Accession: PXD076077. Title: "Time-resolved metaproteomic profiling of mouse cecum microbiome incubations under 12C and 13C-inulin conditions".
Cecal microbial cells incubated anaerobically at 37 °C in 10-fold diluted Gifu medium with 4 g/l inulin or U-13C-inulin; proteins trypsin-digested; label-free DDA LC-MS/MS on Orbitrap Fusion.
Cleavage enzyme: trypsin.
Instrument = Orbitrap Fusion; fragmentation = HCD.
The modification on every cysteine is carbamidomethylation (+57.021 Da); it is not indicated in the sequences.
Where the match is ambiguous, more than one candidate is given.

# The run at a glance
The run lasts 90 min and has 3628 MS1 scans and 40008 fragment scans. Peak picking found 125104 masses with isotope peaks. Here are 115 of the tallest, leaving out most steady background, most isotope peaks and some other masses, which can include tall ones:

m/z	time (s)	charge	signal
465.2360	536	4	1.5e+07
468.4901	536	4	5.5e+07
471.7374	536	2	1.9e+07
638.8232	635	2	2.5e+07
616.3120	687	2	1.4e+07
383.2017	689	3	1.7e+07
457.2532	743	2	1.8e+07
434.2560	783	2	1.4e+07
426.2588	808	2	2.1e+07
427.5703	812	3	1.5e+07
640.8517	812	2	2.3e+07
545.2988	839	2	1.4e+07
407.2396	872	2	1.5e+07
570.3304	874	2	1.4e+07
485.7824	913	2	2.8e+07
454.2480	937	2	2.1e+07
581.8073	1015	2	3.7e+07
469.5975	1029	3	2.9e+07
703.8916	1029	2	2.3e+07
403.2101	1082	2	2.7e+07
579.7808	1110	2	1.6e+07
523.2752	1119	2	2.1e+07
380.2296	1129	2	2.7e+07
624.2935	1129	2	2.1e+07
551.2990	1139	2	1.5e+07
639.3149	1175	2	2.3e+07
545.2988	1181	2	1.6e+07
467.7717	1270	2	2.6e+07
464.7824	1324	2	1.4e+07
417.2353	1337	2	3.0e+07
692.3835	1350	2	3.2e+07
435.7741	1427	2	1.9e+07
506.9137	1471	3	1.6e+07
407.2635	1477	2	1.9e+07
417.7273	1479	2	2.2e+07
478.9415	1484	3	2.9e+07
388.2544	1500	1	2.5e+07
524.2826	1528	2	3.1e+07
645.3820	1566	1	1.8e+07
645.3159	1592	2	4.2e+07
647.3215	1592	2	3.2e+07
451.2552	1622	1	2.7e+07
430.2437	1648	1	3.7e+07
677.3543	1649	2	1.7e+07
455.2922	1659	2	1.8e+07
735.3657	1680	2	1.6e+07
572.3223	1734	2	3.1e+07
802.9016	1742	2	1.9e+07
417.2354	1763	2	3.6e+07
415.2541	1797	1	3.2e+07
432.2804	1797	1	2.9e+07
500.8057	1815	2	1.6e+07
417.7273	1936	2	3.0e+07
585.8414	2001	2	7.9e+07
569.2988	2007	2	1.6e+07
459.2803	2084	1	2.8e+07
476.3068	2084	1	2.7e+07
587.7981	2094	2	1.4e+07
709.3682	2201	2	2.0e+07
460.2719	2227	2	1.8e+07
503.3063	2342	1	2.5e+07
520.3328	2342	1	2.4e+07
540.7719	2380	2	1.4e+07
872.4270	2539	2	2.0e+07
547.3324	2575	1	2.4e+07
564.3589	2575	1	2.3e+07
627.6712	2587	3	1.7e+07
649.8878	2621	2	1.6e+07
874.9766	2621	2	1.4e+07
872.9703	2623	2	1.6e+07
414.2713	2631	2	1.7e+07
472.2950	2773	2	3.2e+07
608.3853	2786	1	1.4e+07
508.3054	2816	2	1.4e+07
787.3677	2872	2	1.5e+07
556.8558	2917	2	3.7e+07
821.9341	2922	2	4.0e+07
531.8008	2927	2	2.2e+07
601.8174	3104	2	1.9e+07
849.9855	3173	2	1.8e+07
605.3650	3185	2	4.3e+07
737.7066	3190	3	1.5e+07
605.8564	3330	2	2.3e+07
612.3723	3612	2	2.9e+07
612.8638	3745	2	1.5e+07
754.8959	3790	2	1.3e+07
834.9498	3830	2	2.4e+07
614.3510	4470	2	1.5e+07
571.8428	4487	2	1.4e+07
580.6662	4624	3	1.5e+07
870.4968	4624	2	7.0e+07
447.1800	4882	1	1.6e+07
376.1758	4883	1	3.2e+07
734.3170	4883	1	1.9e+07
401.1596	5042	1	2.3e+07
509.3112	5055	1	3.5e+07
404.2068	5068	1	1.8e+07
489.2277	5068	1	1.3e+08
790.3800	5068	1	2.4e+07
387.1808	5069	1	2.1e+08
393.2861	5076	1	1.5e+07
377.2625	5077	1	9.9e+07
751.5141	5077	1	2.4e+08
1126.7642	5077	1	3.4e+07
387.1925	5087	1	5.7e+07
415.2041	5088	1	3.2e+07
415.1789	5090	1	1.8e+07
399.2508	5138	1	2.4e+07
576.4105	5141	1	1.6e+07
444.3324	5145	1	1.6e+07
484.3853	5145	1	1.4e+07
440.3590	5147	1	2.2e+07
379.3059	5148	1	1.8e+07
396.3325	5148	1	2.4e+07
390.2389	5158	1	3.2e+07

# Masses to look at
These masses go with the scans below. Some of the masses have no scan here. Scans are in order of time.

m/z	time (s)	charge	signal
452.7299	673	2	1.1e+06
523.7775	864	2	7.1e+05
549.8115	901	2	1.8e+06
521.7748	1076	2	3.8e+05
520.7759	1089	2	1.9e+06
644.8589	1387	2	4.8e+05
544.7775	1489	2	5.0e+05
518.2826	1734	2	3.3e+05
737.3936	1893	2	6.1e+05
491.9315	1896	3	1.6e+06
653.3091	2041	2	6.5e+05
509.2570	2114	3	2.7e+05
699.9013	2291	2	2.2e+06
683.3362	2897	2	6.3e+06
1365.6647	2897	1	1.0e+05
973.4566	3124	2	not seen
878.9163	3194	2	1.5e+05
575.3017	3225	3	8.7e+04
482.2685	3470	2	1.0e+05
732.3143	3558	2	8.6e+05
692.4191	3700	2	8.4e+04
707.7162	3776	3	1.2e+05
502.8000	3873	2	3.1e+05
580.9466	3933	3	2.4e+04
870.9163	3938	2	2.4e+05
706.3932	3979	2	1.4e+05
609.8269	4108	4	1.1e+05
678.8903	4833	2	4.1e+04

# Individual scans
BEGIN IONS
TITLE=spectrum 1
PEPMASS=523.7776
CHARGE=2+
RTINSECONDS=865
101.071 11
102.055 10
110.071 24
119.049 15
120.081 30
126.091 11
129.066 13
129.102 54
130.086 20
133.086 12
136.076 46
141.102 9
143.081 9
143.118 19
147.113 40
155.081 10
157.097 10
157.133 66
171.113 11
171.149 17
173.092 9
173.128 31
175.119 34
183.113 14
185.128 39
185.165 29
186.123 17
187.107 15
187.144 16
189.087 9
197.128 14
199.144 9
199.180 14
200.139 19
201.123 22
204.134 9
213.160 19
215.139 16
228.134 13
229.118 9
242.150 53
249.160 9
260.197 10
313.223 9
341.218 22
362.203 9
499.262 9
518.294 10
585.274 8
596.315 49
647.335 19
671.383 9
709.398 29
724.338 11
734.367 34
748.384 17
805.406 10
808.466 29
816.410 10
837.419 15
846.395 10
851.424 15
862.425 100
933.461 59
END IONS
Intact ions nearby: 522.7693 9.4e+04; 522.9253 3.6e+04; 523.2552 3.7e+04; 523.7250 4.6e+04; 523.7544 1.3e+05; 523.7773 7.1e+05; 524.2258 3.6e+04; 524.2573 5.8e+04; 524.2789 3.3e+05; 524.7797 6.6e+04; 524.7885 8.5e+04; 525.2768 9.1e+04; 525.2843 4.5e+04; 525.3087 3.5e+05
Identified fragments:
175.119	y1
518.294	y4
647.335	y5
734.367	y6
805.406	y7
862.425	y8
933.461	y9
185.128	b2
242.150	b3
157.133	a2
102.055	imm. E
Candidate sequences:
- IAGASEETLR, probability 0.99

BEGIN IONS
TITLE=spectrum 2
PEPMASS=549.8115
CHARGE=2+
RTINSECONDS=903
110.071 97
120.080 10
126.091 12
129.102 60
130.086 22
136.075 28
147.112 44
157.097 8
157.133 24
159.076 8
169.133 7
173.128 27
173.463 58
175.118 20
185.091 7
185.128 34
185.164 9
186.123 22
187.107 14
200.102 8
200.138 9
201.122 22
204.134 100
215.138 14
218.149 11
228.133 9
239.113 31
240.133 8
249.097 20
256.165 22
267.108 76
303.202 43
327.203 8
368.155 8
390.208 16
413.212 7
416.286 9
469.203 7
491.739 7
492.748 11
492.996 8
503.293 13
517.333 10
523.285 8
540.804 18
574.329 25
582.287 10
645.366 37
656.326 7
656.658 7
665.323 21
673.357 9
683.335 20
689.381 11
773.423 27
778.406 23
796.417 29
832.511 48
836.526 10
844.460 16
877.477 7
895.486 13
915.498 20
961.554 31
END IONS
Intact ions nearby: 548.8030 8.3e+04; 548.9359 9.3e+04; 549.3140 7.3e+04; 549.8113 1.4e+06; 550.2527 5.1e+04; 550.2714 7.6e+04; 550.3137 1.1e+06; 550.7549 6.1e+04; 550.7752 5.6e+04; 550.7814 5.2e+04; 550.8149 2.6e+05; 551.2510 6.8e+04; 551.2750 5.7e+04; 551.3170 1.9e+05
Identified fragments:
147.112	y1
204.134	y2
303.202	y3
416.286	y4
517.333	y5
832.511	y8
961.554	y9
267.108	b2
368.155	b3
469.203	b4
582.287	b5
683.335	b6
796.417	b7
895.486	b8
129.102	y1-H2O
130.086	y1-NH3
186.123	y2-H2O
187.107	y2-NH3
249.097	b2-H2O
665.323	b6-H2O
778.406	b7-H2O
877.477	b8-H2O
239.113	a2
540.804	parent-H2O^2
157.097	internal VG
215.138	internal TI
110.071	imm. H
Candidate sequences:
- HETTITLVGK, probability 0.99

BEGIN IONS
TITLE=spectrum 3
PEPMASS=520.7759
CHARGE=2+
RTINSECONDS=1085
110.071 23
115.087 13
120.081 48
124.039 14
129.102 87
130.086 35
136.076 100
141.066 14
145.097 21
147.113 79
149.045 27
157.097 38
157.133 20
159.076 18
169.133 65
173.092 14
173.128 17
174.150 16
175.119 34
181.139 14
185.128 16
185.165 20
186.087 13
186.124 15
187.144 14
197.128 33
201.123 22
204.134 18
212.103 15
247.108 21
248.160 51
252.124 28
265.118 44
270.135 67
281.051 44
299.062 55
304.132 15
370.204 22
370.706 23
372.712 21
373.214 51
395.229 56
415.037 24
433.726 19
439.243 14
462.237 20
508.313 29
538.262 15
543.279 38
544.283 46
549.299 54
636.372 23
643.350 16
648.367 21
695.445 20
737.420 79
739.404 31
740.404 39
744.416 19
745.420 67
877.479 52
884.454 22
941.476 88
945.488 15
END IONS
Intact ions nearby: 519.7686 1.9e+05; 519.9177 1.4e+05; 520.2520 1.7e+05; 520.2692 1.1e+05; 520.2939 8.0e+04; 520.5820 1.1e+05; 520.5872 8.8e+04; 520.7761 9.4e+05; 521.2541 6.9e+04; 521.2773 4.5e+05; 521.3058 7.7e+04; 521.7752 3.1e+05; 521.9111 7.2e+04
Identified fragments:
147.113	y1
248.160	y2
395.229	y3
508.313	y4
636.372	y5
737.420	y6
884.454	y7
941.476	y8
157.097	b2
304.132	b3
130.086	y1-NH3
433.726	y7-H2O^2
877.479	y8-CH4SO
462.237	y8-H2O^2
129.102	a2
120.081	imm. F
Candidate sequences:
- VGM(+15.99)TQIFTK, probability 0.99

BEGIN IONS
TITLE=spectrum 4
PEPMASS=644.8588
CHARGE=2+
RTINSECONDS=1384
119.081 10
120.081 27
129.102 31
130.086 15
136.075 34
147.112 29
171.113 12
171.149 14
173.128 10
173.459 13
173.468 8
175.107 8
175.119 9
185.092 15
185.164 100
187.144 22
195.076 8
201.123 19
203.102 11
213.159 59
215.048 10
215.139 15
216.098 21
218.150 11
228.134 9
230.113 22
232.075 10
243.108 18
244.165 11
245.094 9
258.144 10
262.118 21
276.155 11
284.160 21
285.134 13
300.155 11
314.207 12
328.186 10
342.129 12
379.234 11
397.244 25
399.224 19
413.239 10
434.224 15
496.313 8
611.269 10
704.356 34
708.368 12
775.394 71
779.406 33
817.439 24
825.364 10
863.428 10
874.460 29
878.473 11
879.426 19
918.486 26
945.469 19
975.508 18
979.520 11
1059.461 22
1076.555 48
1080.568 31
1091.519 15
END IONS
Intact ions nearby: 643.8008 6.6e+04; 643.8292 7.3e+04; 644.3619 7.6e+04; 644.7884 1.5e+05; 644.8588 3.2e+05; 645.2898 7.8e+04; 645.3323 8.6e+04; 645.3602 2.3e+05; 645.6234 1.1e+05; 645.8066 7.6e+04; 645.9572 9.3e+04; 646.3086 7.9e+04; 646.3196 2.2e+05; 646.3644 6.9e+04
Identified fragments:
147.112	y1
434.224	y4
704.356	y7
775.394	y8
874.460	y9
975.508	y10
1076.555	y11
213.159	b2
314.207	b3
129.102	y1-H2O
130.086	y1-NH3
397.244	b4-H2O
496.313	b5-H2O
185.164	a2
228.134	internal VAG
243.108	internal AGN
Candidate sequences:
- LVTTVAGNVTADK, probability 0.99

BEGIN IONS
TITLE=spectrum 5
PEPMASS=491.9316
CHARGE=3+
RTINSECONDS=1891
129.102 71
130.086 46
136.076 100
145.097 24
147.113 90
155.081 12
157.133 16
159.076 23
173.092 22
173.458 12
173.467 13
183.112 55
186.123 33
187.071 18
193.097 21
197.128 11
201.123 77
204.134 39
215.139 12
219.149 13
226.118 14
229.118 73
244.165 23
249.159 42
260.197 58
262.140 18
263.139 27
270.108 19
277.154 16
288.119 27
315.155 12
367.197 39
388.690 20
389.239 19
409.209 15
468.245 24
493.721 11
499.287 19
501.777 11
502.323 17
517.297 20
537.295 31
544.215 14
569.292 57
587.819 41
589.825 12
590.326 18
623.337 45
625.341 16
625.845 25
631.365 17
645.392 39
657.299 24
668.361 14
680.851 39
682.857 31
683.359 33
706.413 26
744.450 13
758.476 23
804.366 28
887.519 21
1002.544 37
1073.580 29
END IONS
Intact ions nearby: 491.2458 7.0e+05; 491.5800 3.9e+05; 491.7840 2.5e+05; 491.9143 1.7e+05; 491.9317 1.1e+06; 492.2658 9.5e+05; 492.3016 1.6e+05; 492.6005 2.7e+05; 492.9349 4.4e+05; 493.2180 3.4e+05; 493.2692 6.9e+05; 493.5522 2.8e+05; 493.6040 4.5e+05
Identified fragments:
147.113	y1
260.197	y2
389.239	y3
517.297	y4
645.392	y5
758.476	y6
887.519	y7
1002.544	y8
501.777	y8^2
1073.580	y9
537.295	y9^2
587.819	y10^2
623.337	y11^2
680.851	y12^2
229.118	b2
129.102	y1-H2O
130.086	y1-NH3
499.287	y4-H2O
201.123	a2
270.108	internal DAT-H2O
288.119	internal DAT
Candidate sequences:
- LDATADEIKQEIK, probability 0.99

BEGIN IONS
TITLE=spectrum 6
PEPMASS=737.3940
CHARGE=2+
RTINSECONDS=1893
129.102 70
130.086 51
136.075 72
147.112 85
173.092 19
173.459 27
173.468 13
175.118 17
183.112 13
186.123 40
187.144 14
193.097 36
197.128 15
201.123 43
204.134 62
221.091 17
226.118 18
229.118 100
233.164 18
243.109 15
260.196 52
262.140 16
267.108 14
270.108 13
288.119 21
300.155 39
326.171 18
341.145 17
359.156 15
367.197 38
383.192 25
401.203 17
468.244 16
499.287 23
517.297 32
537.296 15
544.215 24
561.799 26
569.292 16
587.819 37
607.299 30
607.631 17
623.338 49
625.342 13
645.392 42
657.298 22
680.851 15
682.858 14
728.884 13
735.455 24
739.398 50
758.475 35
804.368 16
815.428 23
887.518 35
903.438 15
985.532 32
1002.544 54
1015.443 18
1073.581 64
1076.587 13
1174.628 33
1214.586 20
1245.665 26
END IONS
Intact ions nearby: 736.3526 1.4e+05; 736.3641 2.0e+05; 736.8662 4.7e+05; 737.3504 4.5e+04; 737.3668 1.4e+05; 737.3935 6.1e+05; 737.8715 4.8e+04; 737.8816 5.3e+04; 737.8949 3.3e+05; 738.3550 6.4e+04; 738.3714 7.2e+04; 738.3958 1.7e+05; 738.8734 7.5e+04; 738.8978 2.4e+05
Same neutral mass as scan 5, in a different charge state and at about the same time. The peaks in common include that scan's y6, y7, y8, y9, y9^2, y10^2, y11^2 and y12^2.
Identified fragments:
147.112	y1
260.196	y2
517.297	y4
645.392	y5
758.475	y6
887.518	y7
1002.544	y8
1073.581	y9
537.296	y9^2
1174.628	y10
587.819	y10^2
1245.665	y11
623.338	y11^2
680.851	y12^2
229.118	b2
300.155	b3
401.203	b4
1214.586	b11
129.102	y1-H2O
130.086	y1-NH3
499.287	y4-H2O
383.192	b4-H2O
201.123	a2
728.884	parent-NH3^2
173.092	internal AT
270.108	internal DAT-H2O
288.119	internal DAT
359.156	internal DATA
Candidate sequences:
- LDATADEIKQEIK, probability 0.99
Another precursor seems to contribute: GYEHGIFVTTYGK (2+, m/z 736.36): y2 204.134, b2 221.091, y3 367.197, y4 468.244, b5 544.215, y5 569.292, b6 657.298, b7 804.368, y7 815.428, b8 903.438, y9 985.532

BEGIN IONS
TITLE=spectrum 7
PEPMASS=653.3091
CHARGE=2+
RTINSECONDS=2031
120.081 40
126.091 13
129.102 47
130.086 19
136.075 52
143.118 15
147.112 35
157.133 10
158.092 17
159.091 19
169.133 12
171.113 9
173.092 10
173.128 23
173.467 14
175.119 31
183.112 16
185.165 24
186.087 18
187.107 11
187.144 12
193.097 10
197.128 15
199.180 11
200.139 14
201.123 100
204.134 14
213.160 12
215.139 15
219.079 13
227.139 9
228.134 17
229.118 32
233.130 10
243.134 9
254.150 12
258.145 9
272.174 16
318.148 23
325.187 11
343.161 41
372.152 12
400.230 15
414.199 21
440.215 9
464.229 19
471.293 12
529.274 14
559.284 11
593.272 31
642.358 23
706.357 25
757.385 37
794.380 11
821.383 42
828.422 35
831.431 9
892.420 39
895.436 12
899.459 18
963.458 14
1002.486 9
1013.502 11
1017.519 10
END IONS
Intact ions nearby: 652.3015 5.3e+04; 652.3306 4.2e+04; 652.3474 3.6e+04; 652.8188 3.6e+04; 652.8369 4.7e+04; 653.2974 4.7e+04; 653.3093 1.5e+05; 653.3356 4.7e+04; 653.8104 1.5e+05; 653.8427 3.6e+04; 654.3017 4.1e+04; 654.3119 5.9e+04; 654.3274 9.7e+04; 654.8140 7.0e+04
Identified fragments:
175.119	y1
464.229	y4
593.272	y5
706.357	y6
821.383	y7
892.420	y8
963.458	y9
229.118	b2
343.161	b3
414.199	b4
158.092	y1-NH3
400.230	y4-CH4SO
529.274	y5-CH4SO
642.358	y6-CH4SO
757.385	y7-CH4SO
828.422	y8-CH4SO
899.459	y9-CH4SO
1013.502	y10-CH4SO
201.123	a2
372.152	internal NAAD
Candidate sequences:
- DLNAADIEAAM(+15.99)R, probability 0.99

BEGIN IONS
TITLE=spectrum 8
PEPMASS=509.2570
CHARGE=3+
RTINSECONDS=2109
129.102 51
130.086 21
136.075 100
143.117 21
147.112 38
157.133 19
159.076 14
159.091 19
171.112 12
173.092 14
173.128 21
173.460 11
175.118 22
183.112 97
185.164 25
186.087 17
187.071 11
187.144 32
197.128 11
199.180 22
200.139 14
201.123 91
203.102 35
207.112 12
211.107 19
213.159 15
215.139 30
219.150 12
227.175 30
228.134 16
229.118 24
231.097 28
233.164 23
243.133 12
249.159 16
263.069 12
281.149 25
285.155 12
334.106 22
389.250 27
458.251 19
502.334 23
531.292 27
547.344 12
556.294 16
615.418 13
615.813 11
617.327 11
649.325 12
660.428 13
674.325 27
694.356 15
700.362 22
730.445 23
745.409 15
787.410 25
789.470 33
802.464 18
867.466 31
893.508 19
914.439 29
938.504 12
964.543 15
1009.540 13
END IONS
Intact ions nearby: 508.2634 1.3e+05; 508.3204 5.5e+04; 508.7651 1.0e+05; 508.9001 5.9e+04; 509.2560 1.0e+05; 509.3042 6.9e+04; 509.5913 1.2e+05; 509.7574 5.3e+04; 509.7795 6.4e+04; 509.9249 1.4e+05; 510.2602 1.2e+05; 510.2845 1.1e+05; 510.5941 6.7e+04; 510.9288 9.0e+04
Identified fragments:
147.112	y1
389.250	y3
502.334	y4
615.418	y5
730.445	y6
893.508	y7
964.543	y8
556.294	y9^2
649.325	y11^2
229.118	b2
129.102	y1-H2O
130.086	y1-NH3
617.327	y11-CH4SO^2
211.107	b2-H2O
201.123	a2
334.106	internal ADM(+15.99)
136.075	imm. Y
Candidate sequences:
- EVADM(+15.99)AYDIINKK, probability 0.99

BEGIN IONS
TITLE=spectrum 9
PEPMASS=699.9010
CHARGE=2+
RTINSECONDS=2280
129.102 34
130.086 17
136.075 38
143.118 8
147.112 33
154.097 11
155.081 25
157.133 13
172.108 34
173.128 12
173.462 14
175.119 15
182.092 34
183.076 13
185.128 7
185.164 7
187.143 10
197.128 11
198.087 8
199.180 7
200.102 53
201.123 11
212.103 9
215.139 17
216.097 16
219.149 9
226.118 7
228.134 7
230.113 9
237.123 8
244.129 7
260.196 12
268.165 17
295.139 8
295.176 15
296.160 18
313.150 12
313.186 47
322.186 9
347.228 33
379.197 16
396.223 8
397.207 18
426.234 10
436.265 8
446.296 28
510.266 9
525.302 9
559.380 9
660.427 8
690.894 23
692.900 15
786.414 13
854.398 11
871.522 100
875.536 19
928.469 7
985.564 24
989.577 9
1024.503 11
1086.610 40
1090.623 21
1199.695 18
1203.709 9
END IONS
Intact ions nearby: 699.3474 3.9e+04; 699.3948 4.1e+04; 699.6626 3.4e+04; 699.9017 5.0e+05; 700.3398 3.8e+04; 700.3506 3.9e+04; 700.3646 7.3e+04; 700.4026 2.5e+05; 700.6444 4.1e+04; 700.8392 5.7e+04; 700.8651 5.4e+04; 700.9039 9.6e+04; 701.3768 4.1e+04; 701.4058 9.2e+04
Identified fragments:
147.112	y1
260.196	y2
347.228	y3
446.296	y4
559.380	y5
660.427	y6
871.522	y8
436.265	y8^2
985.564	y9
1086.610	y10
1199.695	y11
200.102	b2
313.186	b3
129.102	y1-H2O
130.086	y1-NH3
182.092	b2-H2O
183.076	b2-NH3
295.176	b3-H2O
296.160	b3-NH3
396.223	b4-H2O
397.207	b4-NH3
510.266	b5-H2O
172.108	a2
690.894	parent-H2O^2
157.133	internal AI-CO
173.128	internal SI-CO
185.128	internal AI
187.143	internal IT-CO
197.128	internal IT-H2O
198.087	internal TN-H2O
201.123	internal SI
212.103	internal NP
215.139	internal IT
216.097	internal TN
295.139	internal TNP-H2O
313.150	internal TNP
426.234	internal ITNP
525.302	internal PNTIV
Candidate sequences:
- QAITNPNTIVSIK, probability 0.99

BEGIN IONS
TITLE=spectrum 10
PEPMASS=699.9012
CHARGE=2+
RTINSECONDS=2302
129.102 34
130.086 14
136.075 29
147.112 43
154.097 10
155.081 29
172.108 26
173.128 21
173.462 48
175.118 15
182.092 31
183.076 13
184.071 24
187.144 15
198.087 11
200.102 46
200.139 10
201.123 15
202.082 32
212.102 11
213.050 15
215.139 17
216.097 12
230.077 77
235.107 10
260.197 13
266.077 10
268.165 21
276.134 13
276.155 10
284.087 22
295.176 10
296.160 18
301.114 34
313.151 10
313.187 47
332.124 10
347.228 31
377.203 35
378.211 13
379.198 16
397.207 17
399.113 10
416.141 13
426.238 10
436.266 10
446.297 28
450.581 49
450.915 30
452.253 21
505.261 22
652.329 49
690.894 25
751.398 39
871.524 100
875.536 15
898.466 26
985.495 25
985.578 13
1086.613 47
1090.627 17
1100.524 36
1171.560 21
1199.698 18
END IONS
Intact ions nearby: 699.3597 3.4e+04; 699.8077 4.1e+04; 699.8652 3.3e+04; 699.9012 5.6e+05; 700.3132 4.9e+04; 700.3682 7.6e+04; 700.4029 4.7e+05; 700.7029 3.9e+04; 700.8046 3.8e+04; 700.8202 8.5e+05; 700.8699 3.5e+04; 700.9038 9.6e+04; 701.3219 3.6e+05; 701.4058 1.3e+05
Same precursor as scan 9 and at about the same time. The peaks in common include scan 9's y1, y2, y3, y4, y8, y8^2, y10 and y11.
Identified fragments:
147.112	y1
260.197	y2
347.228	y3
446.297	y4
871.524	y8
436.266	y8^2
1086.613	y10
1199.698	y11
200.102	b2
313.187	b3
129.102	y1-H2O
130.086	y1-NH3
182.092	b2-H2O
183.076	b2-NH3
295.176	b3-H2O
296.160	b3-NH3
397.207	b4-NH3
172.108	a2
690.894	parent-H2O^2
313.151	internal TNP
426.238	internal ITNP
Candidate sequences:
- QAITNPNTIVSIK, probability 0.99
Another precursor seems to contribute: NDADSFVFQTEK (2+, m/z 700.82): b2 230.077, y2 276.155, b3 301.114, y3 377.203, b4 416.141, y4 505.261, y5 652.329, y6 751.398, y7 898.466, y8 985.495, y9 1100.524, y10 1171.560

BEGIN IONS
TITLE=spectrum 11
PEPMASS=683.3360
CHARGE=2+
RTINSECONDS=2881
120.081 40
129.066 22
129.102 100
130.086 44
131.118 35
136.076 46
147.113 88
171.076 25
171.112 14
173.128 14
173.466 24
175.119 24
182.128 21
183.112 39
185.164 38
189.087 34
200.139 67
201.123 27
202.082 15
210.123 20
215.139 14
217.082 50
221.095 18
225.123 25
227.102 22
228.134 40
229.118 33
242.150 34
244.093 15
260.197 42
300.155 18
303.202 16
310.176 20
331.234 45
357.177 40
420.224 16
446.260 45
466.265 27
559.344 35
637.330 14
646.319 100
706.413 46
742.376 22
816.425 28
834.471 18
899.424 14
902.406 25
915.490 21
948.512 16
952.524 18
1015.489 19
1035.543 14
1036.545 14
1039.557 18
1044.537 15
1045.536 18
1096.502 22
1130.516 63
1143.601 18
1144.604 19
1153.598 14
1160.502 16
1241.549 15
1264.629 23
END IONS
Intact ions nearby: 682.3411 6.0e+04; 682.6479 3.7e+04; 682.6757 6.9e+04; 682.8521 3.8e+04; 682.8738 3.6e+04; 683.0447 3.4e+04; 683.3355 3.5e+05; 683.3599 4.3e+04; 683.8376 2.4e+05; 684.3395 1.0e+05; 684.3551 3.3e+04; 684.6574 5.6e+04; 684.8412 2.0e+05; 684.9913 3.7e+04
Identified fragments:
147.113	y1
260.197	y2
331.234	y3
446.260	y4
559.344	y5
706.413	y6
834.471	y7
948.512	y8
1035.543	y9
217.082	b2
129.102	y1-H2O
130.086	y1-NH3
902.406	b8-H2O
189.087	a2
300.155	internal LDA
120.081	imm. F
1036.545	y9+i
Candidate sequences:
- TDNSNQFLDALK, probability 0.99

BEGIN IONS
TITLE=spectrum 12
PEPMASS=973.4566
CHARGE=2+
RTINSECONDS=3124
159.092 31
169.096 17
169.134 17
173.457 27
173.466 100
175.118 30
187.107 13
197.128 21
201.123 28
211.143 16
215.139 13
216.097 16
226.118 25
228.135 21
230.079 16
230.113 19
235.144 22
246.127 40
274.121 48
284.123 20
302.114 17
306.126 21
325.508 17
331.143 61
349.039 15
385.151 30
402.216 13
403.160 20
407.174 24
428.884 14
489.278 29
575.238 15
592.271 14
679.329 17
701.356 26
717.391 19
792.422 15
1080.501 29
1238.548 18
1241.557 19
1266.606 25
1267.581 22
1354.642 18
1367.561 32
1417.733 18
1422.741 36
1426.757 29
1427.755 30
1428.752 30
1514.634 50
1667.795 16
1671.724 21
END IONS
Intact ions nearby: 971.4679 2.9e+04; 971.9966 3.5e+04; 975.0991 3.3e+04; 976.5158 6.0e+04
Identified fragments: none
Candidate sequences: no confident match

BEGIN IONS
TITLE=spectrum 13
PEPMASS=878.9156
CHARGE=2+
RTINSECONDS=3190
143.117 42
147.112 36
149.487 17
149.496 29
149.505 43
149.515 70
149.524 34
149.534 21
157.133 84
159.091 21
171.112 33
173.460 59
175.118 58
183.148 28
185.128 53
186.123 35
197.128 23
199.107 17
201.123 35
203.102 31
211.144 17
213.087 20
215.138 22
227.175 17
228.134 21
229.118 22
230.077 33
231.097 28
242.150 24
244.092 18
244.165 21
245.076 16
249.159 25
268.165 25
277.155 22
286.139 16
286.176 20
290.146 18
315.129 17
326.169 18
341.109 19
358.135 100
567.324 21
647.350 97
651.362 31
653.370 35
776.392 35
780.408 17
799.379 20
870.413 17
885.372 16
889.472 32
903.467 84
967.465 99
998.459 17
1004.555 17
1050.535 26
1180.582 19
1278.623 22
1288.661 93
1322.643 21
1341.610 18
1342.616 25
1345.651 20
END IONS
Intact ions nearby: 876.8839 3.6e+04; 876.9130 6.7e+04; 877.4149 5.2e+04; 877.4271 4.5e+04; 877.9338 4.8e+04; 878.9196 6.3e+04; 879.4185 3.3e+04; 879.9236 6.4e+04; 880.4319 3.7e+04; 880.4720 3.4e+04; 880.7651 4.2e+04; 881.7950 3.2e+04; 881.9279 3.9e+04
Identified fragments:
175.118	y1
799.379	y7
870.413	y8
967.465	y9
171.112	b2
903.467	y9-CH4SO
1050.535	y10-CH4SO
143.117	a2
Candidate sequences:
- GIVEDEFPAYM(+15.99)GSIGR, probability 0.90

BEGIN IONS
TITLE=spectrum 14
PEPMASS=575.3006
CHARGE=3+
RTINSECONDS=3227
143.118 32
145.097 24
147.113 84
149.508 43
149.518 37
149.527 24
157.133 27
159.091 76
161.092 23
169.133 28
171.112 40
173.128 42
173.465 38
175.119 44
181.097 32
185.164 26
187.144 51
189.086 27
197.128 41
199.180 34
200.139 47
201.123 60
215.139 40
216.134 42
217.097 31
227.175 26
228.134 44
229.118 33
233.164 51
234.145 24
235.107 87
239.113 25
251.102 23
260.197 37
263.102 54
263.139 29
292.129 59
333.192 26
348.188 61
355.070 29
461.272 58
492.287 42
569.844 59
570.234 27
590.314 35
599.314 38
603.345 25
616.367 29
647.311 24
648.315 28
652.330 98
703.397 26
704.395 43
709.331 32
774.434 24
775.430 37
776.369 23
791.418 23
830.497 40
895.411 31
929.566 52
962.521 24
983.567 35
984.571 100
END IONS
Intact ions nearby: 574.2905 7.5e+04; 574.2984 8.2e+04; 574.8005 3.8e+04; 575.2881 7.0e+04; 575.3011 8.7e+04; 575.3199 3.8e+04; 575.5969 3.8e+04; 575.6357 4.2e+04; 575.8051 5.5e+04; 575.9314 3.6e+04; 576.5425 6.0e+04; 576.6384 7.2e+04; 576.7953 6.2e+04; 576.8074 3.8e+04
Identified fragments:
147.113	y1
348.188	y4
461.272	y5
590.314	y6
703.397	y7
774.434	y8
984.571	y10
263.102	b2
235.107	a2
Candidate sequences:
- FDDFSKPLAIEIGSGK, probability 0.98

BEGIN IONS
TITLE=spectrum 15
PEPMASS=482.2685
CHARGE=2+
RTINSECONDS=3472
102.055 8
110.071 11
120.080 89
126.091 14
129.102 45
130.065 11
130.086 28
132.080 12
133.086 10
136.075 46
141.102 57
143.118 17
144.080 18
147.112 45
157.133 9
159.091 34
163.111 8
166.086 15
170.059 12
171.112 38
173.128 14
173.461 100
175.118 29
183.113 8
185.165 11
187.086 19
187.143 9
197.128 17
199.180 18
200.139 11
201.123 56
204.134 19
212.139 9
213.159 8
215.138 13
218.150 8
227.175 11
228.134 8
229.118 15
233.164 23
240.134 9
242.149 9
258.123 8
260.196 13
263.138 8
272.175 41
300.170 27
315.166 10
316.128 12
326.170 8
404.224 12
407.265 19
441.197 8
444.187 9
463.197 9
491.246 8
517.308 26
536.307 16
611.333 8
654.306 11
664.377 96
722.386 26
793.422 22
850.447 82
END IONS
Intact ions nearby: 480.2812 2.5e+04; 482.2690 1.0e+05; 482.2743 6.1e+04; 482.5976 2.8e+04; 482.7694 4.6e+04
Identified fragments:
147.112	y1
260.196	y2
407.265	y3
536.307	y4
722.386	y5
793.422	y6
850.447	y7
171.112	b2
242.149	b3
129.102	y1-H2O
130.086	y1-NH3
143.118	a2
444.187	internal GAWE
463.197	internal WEF
102.055	imm. E
120.080	imm. F
159.091	imm. W
Candidate sequences:
- LGAWEFLK, probability 0.95

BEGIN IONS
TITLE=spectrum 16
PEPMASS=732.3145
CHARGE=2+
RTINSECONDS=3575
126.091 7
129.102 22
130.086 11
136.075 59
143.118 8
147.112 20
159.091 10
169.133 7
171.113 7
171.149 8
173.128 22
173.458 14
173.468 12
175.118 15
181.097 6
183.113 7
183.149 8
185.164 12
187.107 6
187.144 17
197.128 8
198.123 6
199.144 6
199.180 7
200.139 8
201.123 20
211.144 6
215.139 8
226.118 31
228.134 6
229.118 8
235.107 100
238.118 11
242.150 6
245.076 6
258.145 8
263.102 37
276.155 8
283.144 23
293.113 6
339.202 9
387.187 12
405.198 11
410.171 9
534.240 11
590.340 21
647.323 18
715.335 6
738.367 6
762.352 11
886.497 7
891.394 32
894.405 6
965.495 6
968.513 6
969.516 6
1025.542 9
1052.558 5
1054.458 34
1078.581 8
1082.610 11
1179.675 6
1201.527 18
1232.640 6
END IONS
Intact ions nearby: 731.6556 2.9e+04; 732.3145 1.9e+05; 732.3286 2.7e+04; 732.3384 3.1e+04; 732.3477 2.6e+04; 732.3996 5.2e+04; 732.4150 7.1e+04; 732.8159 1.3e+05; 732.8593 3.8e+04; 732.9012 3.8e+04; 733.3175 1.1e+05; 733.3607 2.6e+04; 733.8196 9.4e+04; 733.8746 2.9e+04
Identified fragments:
147.112	y1
276.155	y2
405.198	y3
534.240	y4
647.323	y5
762.352	y6
891.394	y7
1054.458	y8
1201.527	y9
263.102	b2
410.171	b3
129.102	y1-H2O
130.086	y1-NH3
258.145	y2-H2O
387.187	y3-H2O
235.107	a2
201.123	internal DL-CO
229.118	internal DL
245.076	internal ED
293.113	internal YE
136.075	imm. Y
Candidate sequences:
- DFFYEDLEEEK, probability 0.99

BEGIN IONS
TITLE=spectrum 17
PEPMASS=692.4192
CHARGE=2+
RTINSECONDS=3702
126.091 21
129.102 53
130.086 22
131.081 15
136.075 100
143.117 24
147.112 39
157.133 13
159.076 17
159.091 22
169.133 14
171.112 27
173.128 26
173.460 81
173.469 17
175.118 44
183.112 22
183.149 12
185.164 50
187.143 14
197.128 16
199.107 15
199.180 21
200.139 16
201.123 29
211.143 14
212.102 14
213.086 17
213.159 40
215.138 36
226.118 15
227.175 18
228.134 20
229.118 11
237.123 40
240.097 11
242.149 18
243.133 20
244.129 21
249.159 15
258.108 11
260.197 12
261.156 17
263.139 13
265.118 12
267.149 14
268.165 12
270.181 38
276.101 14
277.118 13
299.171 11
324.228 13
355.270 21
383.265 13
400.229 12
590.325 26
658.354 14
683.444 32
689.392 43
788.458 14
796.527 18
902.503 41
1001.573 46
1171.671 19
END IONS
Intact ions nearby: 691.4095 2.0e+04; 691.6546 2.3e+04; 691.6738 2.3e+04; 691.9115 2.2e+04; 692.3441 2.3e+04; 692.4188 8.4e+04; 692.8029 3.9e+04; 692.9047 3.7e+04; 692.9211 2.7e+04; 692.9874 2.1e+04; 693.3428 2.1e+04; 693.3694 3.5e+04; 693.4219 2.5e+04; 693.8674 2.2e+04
Identified fragments:
175.118	y1
590.325	y6
689.392	y7
788.458	y8
902.503	y9
1001.573	y10
1171.671	y12
213.159	b2
270.181	b3
383.265	b4
185.164	a2
355.270	a4
226.118	internal VGS-H2O
244.129	internal VGS
Candidate sequences:
- VLGIVNVVGSSIAR, probability 0.99

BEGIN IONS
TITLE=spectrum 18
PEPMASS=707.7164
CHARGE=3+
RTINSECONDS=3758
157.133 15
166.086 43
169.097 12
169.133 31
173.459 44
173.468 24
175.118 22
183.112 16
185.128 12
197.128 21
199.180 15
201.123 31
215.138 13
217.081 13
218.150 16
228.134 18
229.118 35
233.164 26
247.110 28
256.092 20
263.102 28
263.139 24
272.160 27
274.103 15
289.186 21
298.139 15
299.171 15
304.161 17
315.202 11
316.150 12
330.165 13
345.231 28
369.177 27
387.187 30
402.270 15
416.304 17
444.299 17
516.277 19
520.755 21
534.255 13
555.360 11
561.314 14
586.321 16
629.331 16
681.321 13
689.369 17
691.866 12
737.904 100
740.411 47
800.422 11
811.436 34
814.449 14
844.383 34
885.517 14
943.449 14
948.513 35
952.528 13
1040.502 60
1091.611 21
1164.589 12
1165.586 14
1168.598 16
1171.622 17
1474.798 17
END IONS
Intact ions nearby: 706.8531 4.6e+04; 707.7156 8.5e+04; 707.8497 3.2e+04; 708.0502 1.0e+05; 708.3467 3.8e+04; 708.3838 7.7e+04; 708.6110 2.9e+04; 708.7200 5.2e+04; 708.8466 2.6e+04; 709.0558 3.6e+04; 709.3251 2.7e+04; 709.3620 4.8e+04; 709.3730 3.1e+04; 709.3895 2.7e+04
Identified fragments:
218.150	y2
289.186	y3
402.270	y4
1091.611	y11
1474.798	y15
737.904	y15^2
811.436	y16^2
229.118	b2
316.150	b3
387.187	b4
272.160	y3-NH3
298.139	b3-H2O
369.177	b4-H2O
629.331	b6-H2O
201.123	a2
256.092	internal DSA-H2O
274.103	internal DSA
Candidate sequences:
- IDSALFPGTQGGPLEHVIAAK, probability 0.99

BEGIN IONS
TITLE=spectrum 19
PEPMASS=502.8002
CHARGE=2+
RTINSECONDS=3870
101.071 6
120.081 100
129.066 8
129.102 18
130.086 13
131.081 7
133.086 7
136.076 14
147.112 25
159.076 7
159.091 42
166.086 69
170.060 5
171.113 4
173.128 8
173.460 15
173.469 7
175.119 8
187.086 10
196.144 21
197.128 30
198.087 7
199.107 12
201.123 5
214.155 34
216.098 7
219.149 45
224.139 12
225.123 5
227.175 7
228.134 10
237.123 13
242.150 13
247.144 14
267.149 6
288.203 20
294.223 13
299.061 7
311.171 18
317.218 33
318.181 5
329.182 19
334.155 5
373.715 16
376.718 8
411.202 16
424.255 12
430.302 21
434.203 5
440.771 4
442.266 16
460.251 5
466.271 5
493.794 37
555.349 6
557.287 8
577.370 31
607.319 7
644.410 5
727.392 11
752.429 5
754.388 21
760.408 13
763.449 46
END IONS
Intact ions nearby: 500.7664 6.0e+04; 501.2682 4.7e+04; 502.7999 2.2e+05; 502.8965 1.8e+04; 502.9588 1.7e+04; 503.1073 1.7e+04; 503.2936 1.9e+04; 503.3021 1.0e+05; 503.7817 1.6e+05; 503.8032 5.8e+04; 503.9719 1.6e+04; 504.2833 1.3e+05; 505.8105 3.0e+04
Identified fragments:
147.112	y1
317.218	y3
430.302	y4
577.370	y5
763.449	y6
242.150	b2
129.102	y1-H2O
130.086	y1-NH3
373.715	y6-NH3^2
224.139	b2-H2O
225.123	b2-NH3
411.202	b3-NH3
557.287	b4-H2O
727.392	b6-H2O
101.071	a1
214.155	a2
493.794	parent-H2O^2
171.113	internal IG
318.181	internal FIG
334.155	internal WF
120.081	imm. F
159.091	imm. W
Candidate sequences:
- QIWFIGIK, probability 0.99

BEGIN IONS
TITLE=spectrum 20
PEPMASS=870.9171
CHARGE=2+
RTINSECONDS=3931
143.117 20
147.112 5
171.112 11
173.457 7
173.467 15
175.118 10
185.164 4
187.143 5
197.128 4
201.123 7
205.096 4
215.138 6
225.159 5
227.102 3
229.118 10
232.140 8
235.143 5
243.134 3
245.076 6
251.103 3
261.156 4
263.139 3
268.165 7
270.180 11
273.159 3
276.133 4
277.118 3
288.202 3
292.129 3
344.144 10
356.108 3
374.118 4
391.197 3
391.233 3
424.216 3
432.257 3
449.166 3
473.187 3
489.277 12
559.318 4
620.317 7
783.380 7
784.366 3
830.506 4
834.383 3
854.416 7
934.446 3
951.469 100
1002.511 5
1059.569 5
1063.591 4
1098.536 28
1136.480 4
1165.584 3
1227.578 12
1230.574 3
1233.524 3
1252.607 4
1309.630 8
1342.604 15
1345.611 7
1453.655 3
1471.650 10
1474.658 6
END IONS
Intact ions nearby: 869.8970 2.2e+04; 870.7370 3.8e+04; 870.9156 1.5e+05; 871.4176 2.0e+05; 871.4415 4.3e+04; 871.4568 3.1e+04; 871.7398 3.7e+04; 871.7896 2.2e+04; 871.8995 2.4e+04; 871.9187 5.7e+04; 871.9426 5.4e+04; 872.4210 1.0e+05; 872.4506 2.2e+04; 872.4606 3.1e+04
Compared with scan 13, this peptide measures about 16.00 Da lighter. Shared peaks include that scan's b2 and y1. Moved by the same mass: that scan's y7 to 783.380, y8 to 854.416, y9 to 951.469.
Identified fragments:
175.118	y1
232.140	y2
432.257	y4
489.277	y5
620.317	y6
783.380	y7
854.416	y8
951.469	y9
1098.536	y10
1227.578	y11
1342.604	y12
1471.650	y13
171.112	b2
270.180	b3
934.446	y9-NH3
143.117	a2
201.123	internal SI
229.118	internal VE
245.076	internal ED
277.118	internal EF
344.144	internal VED
356.108	internal EDE-H2O
374.118	internal EDE
473.187	internal VEDE
Candidate sequences:
- GIVEDEFPAYMGSIGR, probability 0.99

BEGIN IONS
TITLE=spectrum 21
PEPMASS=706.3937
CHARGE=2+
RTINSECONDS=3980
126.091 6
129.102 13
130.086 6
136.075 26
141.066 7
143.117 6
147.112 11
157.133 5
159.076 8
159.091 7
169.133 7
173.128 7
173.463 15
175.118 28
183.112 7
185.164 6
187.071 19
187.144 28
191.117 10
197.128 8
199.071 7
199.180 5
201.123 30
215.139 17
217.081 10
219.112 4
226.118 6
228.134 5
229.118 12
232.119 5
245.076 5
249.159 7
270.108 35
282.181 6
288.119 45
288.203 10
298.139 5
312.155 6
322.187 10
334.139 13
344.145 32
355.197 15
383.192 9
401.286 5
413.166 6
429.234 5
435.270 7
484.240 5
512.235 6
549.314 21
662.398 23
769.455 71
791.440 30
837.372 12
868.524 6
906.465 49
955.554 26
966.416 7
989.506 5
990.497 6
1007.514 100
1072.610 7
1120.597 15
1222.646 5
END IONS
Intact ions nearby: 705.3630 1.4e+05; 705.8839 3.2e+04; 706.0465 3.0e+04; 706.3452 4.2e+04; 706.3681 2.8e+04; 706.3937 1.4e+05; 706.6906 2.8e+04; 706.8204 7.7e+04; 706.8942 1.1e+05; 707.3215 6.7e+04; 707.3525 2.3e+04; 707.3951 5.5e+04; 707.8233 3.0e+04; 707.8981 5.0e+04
Identified fragments:
175.118	y1
288.203	y2
401.286	y3
769.455	y7
868.524	y8
955.554	y9
229.118	b2
344.145	b3
201.123	a2
Candidate sequences:
- LDDISVPGVDLIR, probability 0.99

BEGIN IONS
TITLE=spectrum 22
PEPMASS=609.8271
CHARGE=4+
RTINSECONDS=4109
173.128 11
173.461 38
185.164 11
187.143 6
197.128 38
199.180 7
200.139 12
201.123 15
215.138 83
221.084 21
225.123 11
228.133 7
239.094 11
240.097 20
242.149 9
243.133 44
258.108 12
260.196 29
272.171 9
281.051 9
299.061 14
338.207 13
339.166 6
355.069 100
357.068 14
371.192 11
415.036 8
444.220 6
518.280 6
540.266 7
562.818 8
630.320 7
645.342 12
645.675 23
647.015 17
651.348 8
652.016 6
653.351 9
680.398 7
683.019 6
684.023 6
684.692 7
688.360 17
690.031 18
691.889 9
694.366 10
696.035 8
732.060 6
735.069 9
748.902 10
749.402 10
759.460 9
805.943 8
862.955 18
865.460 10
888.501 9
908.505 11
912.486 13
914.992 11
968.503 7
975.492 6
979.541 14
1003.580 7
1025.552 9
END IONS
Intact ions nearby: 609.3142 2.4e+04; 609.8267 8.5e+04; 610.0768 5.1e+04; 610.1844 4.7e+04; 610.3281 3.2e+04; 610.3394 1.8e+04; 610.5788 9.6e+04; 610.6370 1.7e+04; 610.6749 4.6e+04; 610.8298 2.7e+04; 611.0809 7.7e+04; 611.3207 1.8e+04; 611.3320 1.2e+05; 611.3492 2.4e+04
Identified fragments:
260.196	y2
518.280	y4
759.460	y6
888.501	y7
1025.552	y8
562.818	y9^2
748.902	y12^2
862.955	y14^2
912.486	y15^2
651.348	y16^3
694.366	y17^3
732.060	y18^3
243.133	b2
225.123	b2-H2O
338.207	b3-H2O
215.138	a2
371.192	internal LEQ
749.402	y12^2+i
Candidate sequences:
- ELLEQVDIDKEVHELKEELK, probability 0.99

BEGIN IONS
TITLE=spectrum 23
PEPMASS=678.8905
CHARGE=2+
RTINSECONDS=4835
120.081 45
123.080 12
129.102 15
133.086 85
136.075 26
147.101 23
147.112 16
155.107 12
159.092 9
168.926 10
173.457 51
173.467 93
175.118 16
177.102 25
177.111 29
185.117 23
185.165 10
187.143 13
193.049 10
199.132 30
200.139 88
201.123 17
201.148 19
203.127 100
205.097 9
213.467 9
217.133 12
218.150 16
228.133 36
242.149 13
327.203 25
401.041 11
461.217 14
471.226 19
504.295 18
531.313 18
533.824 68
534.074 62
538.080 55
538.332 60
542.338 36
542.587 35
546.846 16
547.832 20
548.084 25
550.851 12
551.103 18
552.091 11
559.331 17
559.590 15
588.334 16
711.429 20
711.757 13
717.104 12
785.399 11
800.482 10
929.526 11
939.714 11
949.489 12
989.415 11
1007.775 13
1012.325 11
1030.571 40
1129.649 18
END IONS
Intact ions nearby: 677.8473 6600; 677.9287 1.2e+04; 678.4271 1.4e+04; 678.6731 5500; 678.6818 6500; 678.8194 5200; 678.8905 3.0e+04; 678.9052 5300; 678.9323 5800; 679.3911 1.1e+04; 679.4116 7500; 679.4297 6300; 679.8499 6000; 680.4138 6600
Identified fragments:
147.112	y1
218.150	y2
531.313	y5
588.334	y6
800.482	y8
929.526	y9
1030.571	y10
1129.649	y11
228.133	b2
327.203	b3
129.102	y1-H2O
201.123	y2-NH3
200.139	a2
Candidate sequences:
- NLVTEVLGALEAK, probability 0.99

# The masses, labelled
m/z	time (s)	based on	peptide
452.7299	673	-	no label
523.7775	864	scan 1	IAGASEETLR
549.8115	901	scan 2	HETTITLVGK
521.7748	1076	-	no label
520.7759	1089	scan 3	VGM(+15.99)TQIFTK
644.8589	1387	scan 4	LVTTVAGNVTADK
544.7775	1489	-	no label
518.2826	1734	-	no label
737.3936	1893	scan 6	LDATADEIKQEIK
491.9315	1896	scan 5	LDATADEIKQEIK
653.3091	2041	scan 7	DLNAADIEAAM(+15.99)R
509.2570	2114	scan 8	EVADM(+15.99)AYDIINKK
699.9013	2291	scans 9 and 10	QAITNPNTIVSIK
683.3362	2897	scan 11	TDNSNQFLDALK
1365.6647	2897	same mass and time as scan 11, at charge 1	TDNSNQFLDALK
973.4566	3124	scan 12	no label
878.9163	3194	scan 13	GIVEDEFPAYM(+15.99)GSIGR
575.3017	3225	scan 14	FDDFSKPLAIEIGSGK
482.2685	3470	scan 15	LGAWEFLK
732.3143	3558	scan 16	DFFYEDLEEEK
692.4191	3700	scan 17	VLGIVNVVGSSIAR
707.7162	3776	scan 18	IDSALFPGTQGGPLEHVIAAK
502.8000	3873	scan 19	QIWFIGIK
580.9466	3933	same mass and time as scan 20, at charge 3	GIVEDEFPAYMGSIGR
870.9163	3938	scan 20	GIVEDEFPAYMGSIGR
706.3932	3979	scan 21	LDDISVPGVDLIR
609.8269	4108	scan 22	ELLEQVDIDKEVHELKEELK
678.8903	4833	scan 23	NLVTEVLGALEAK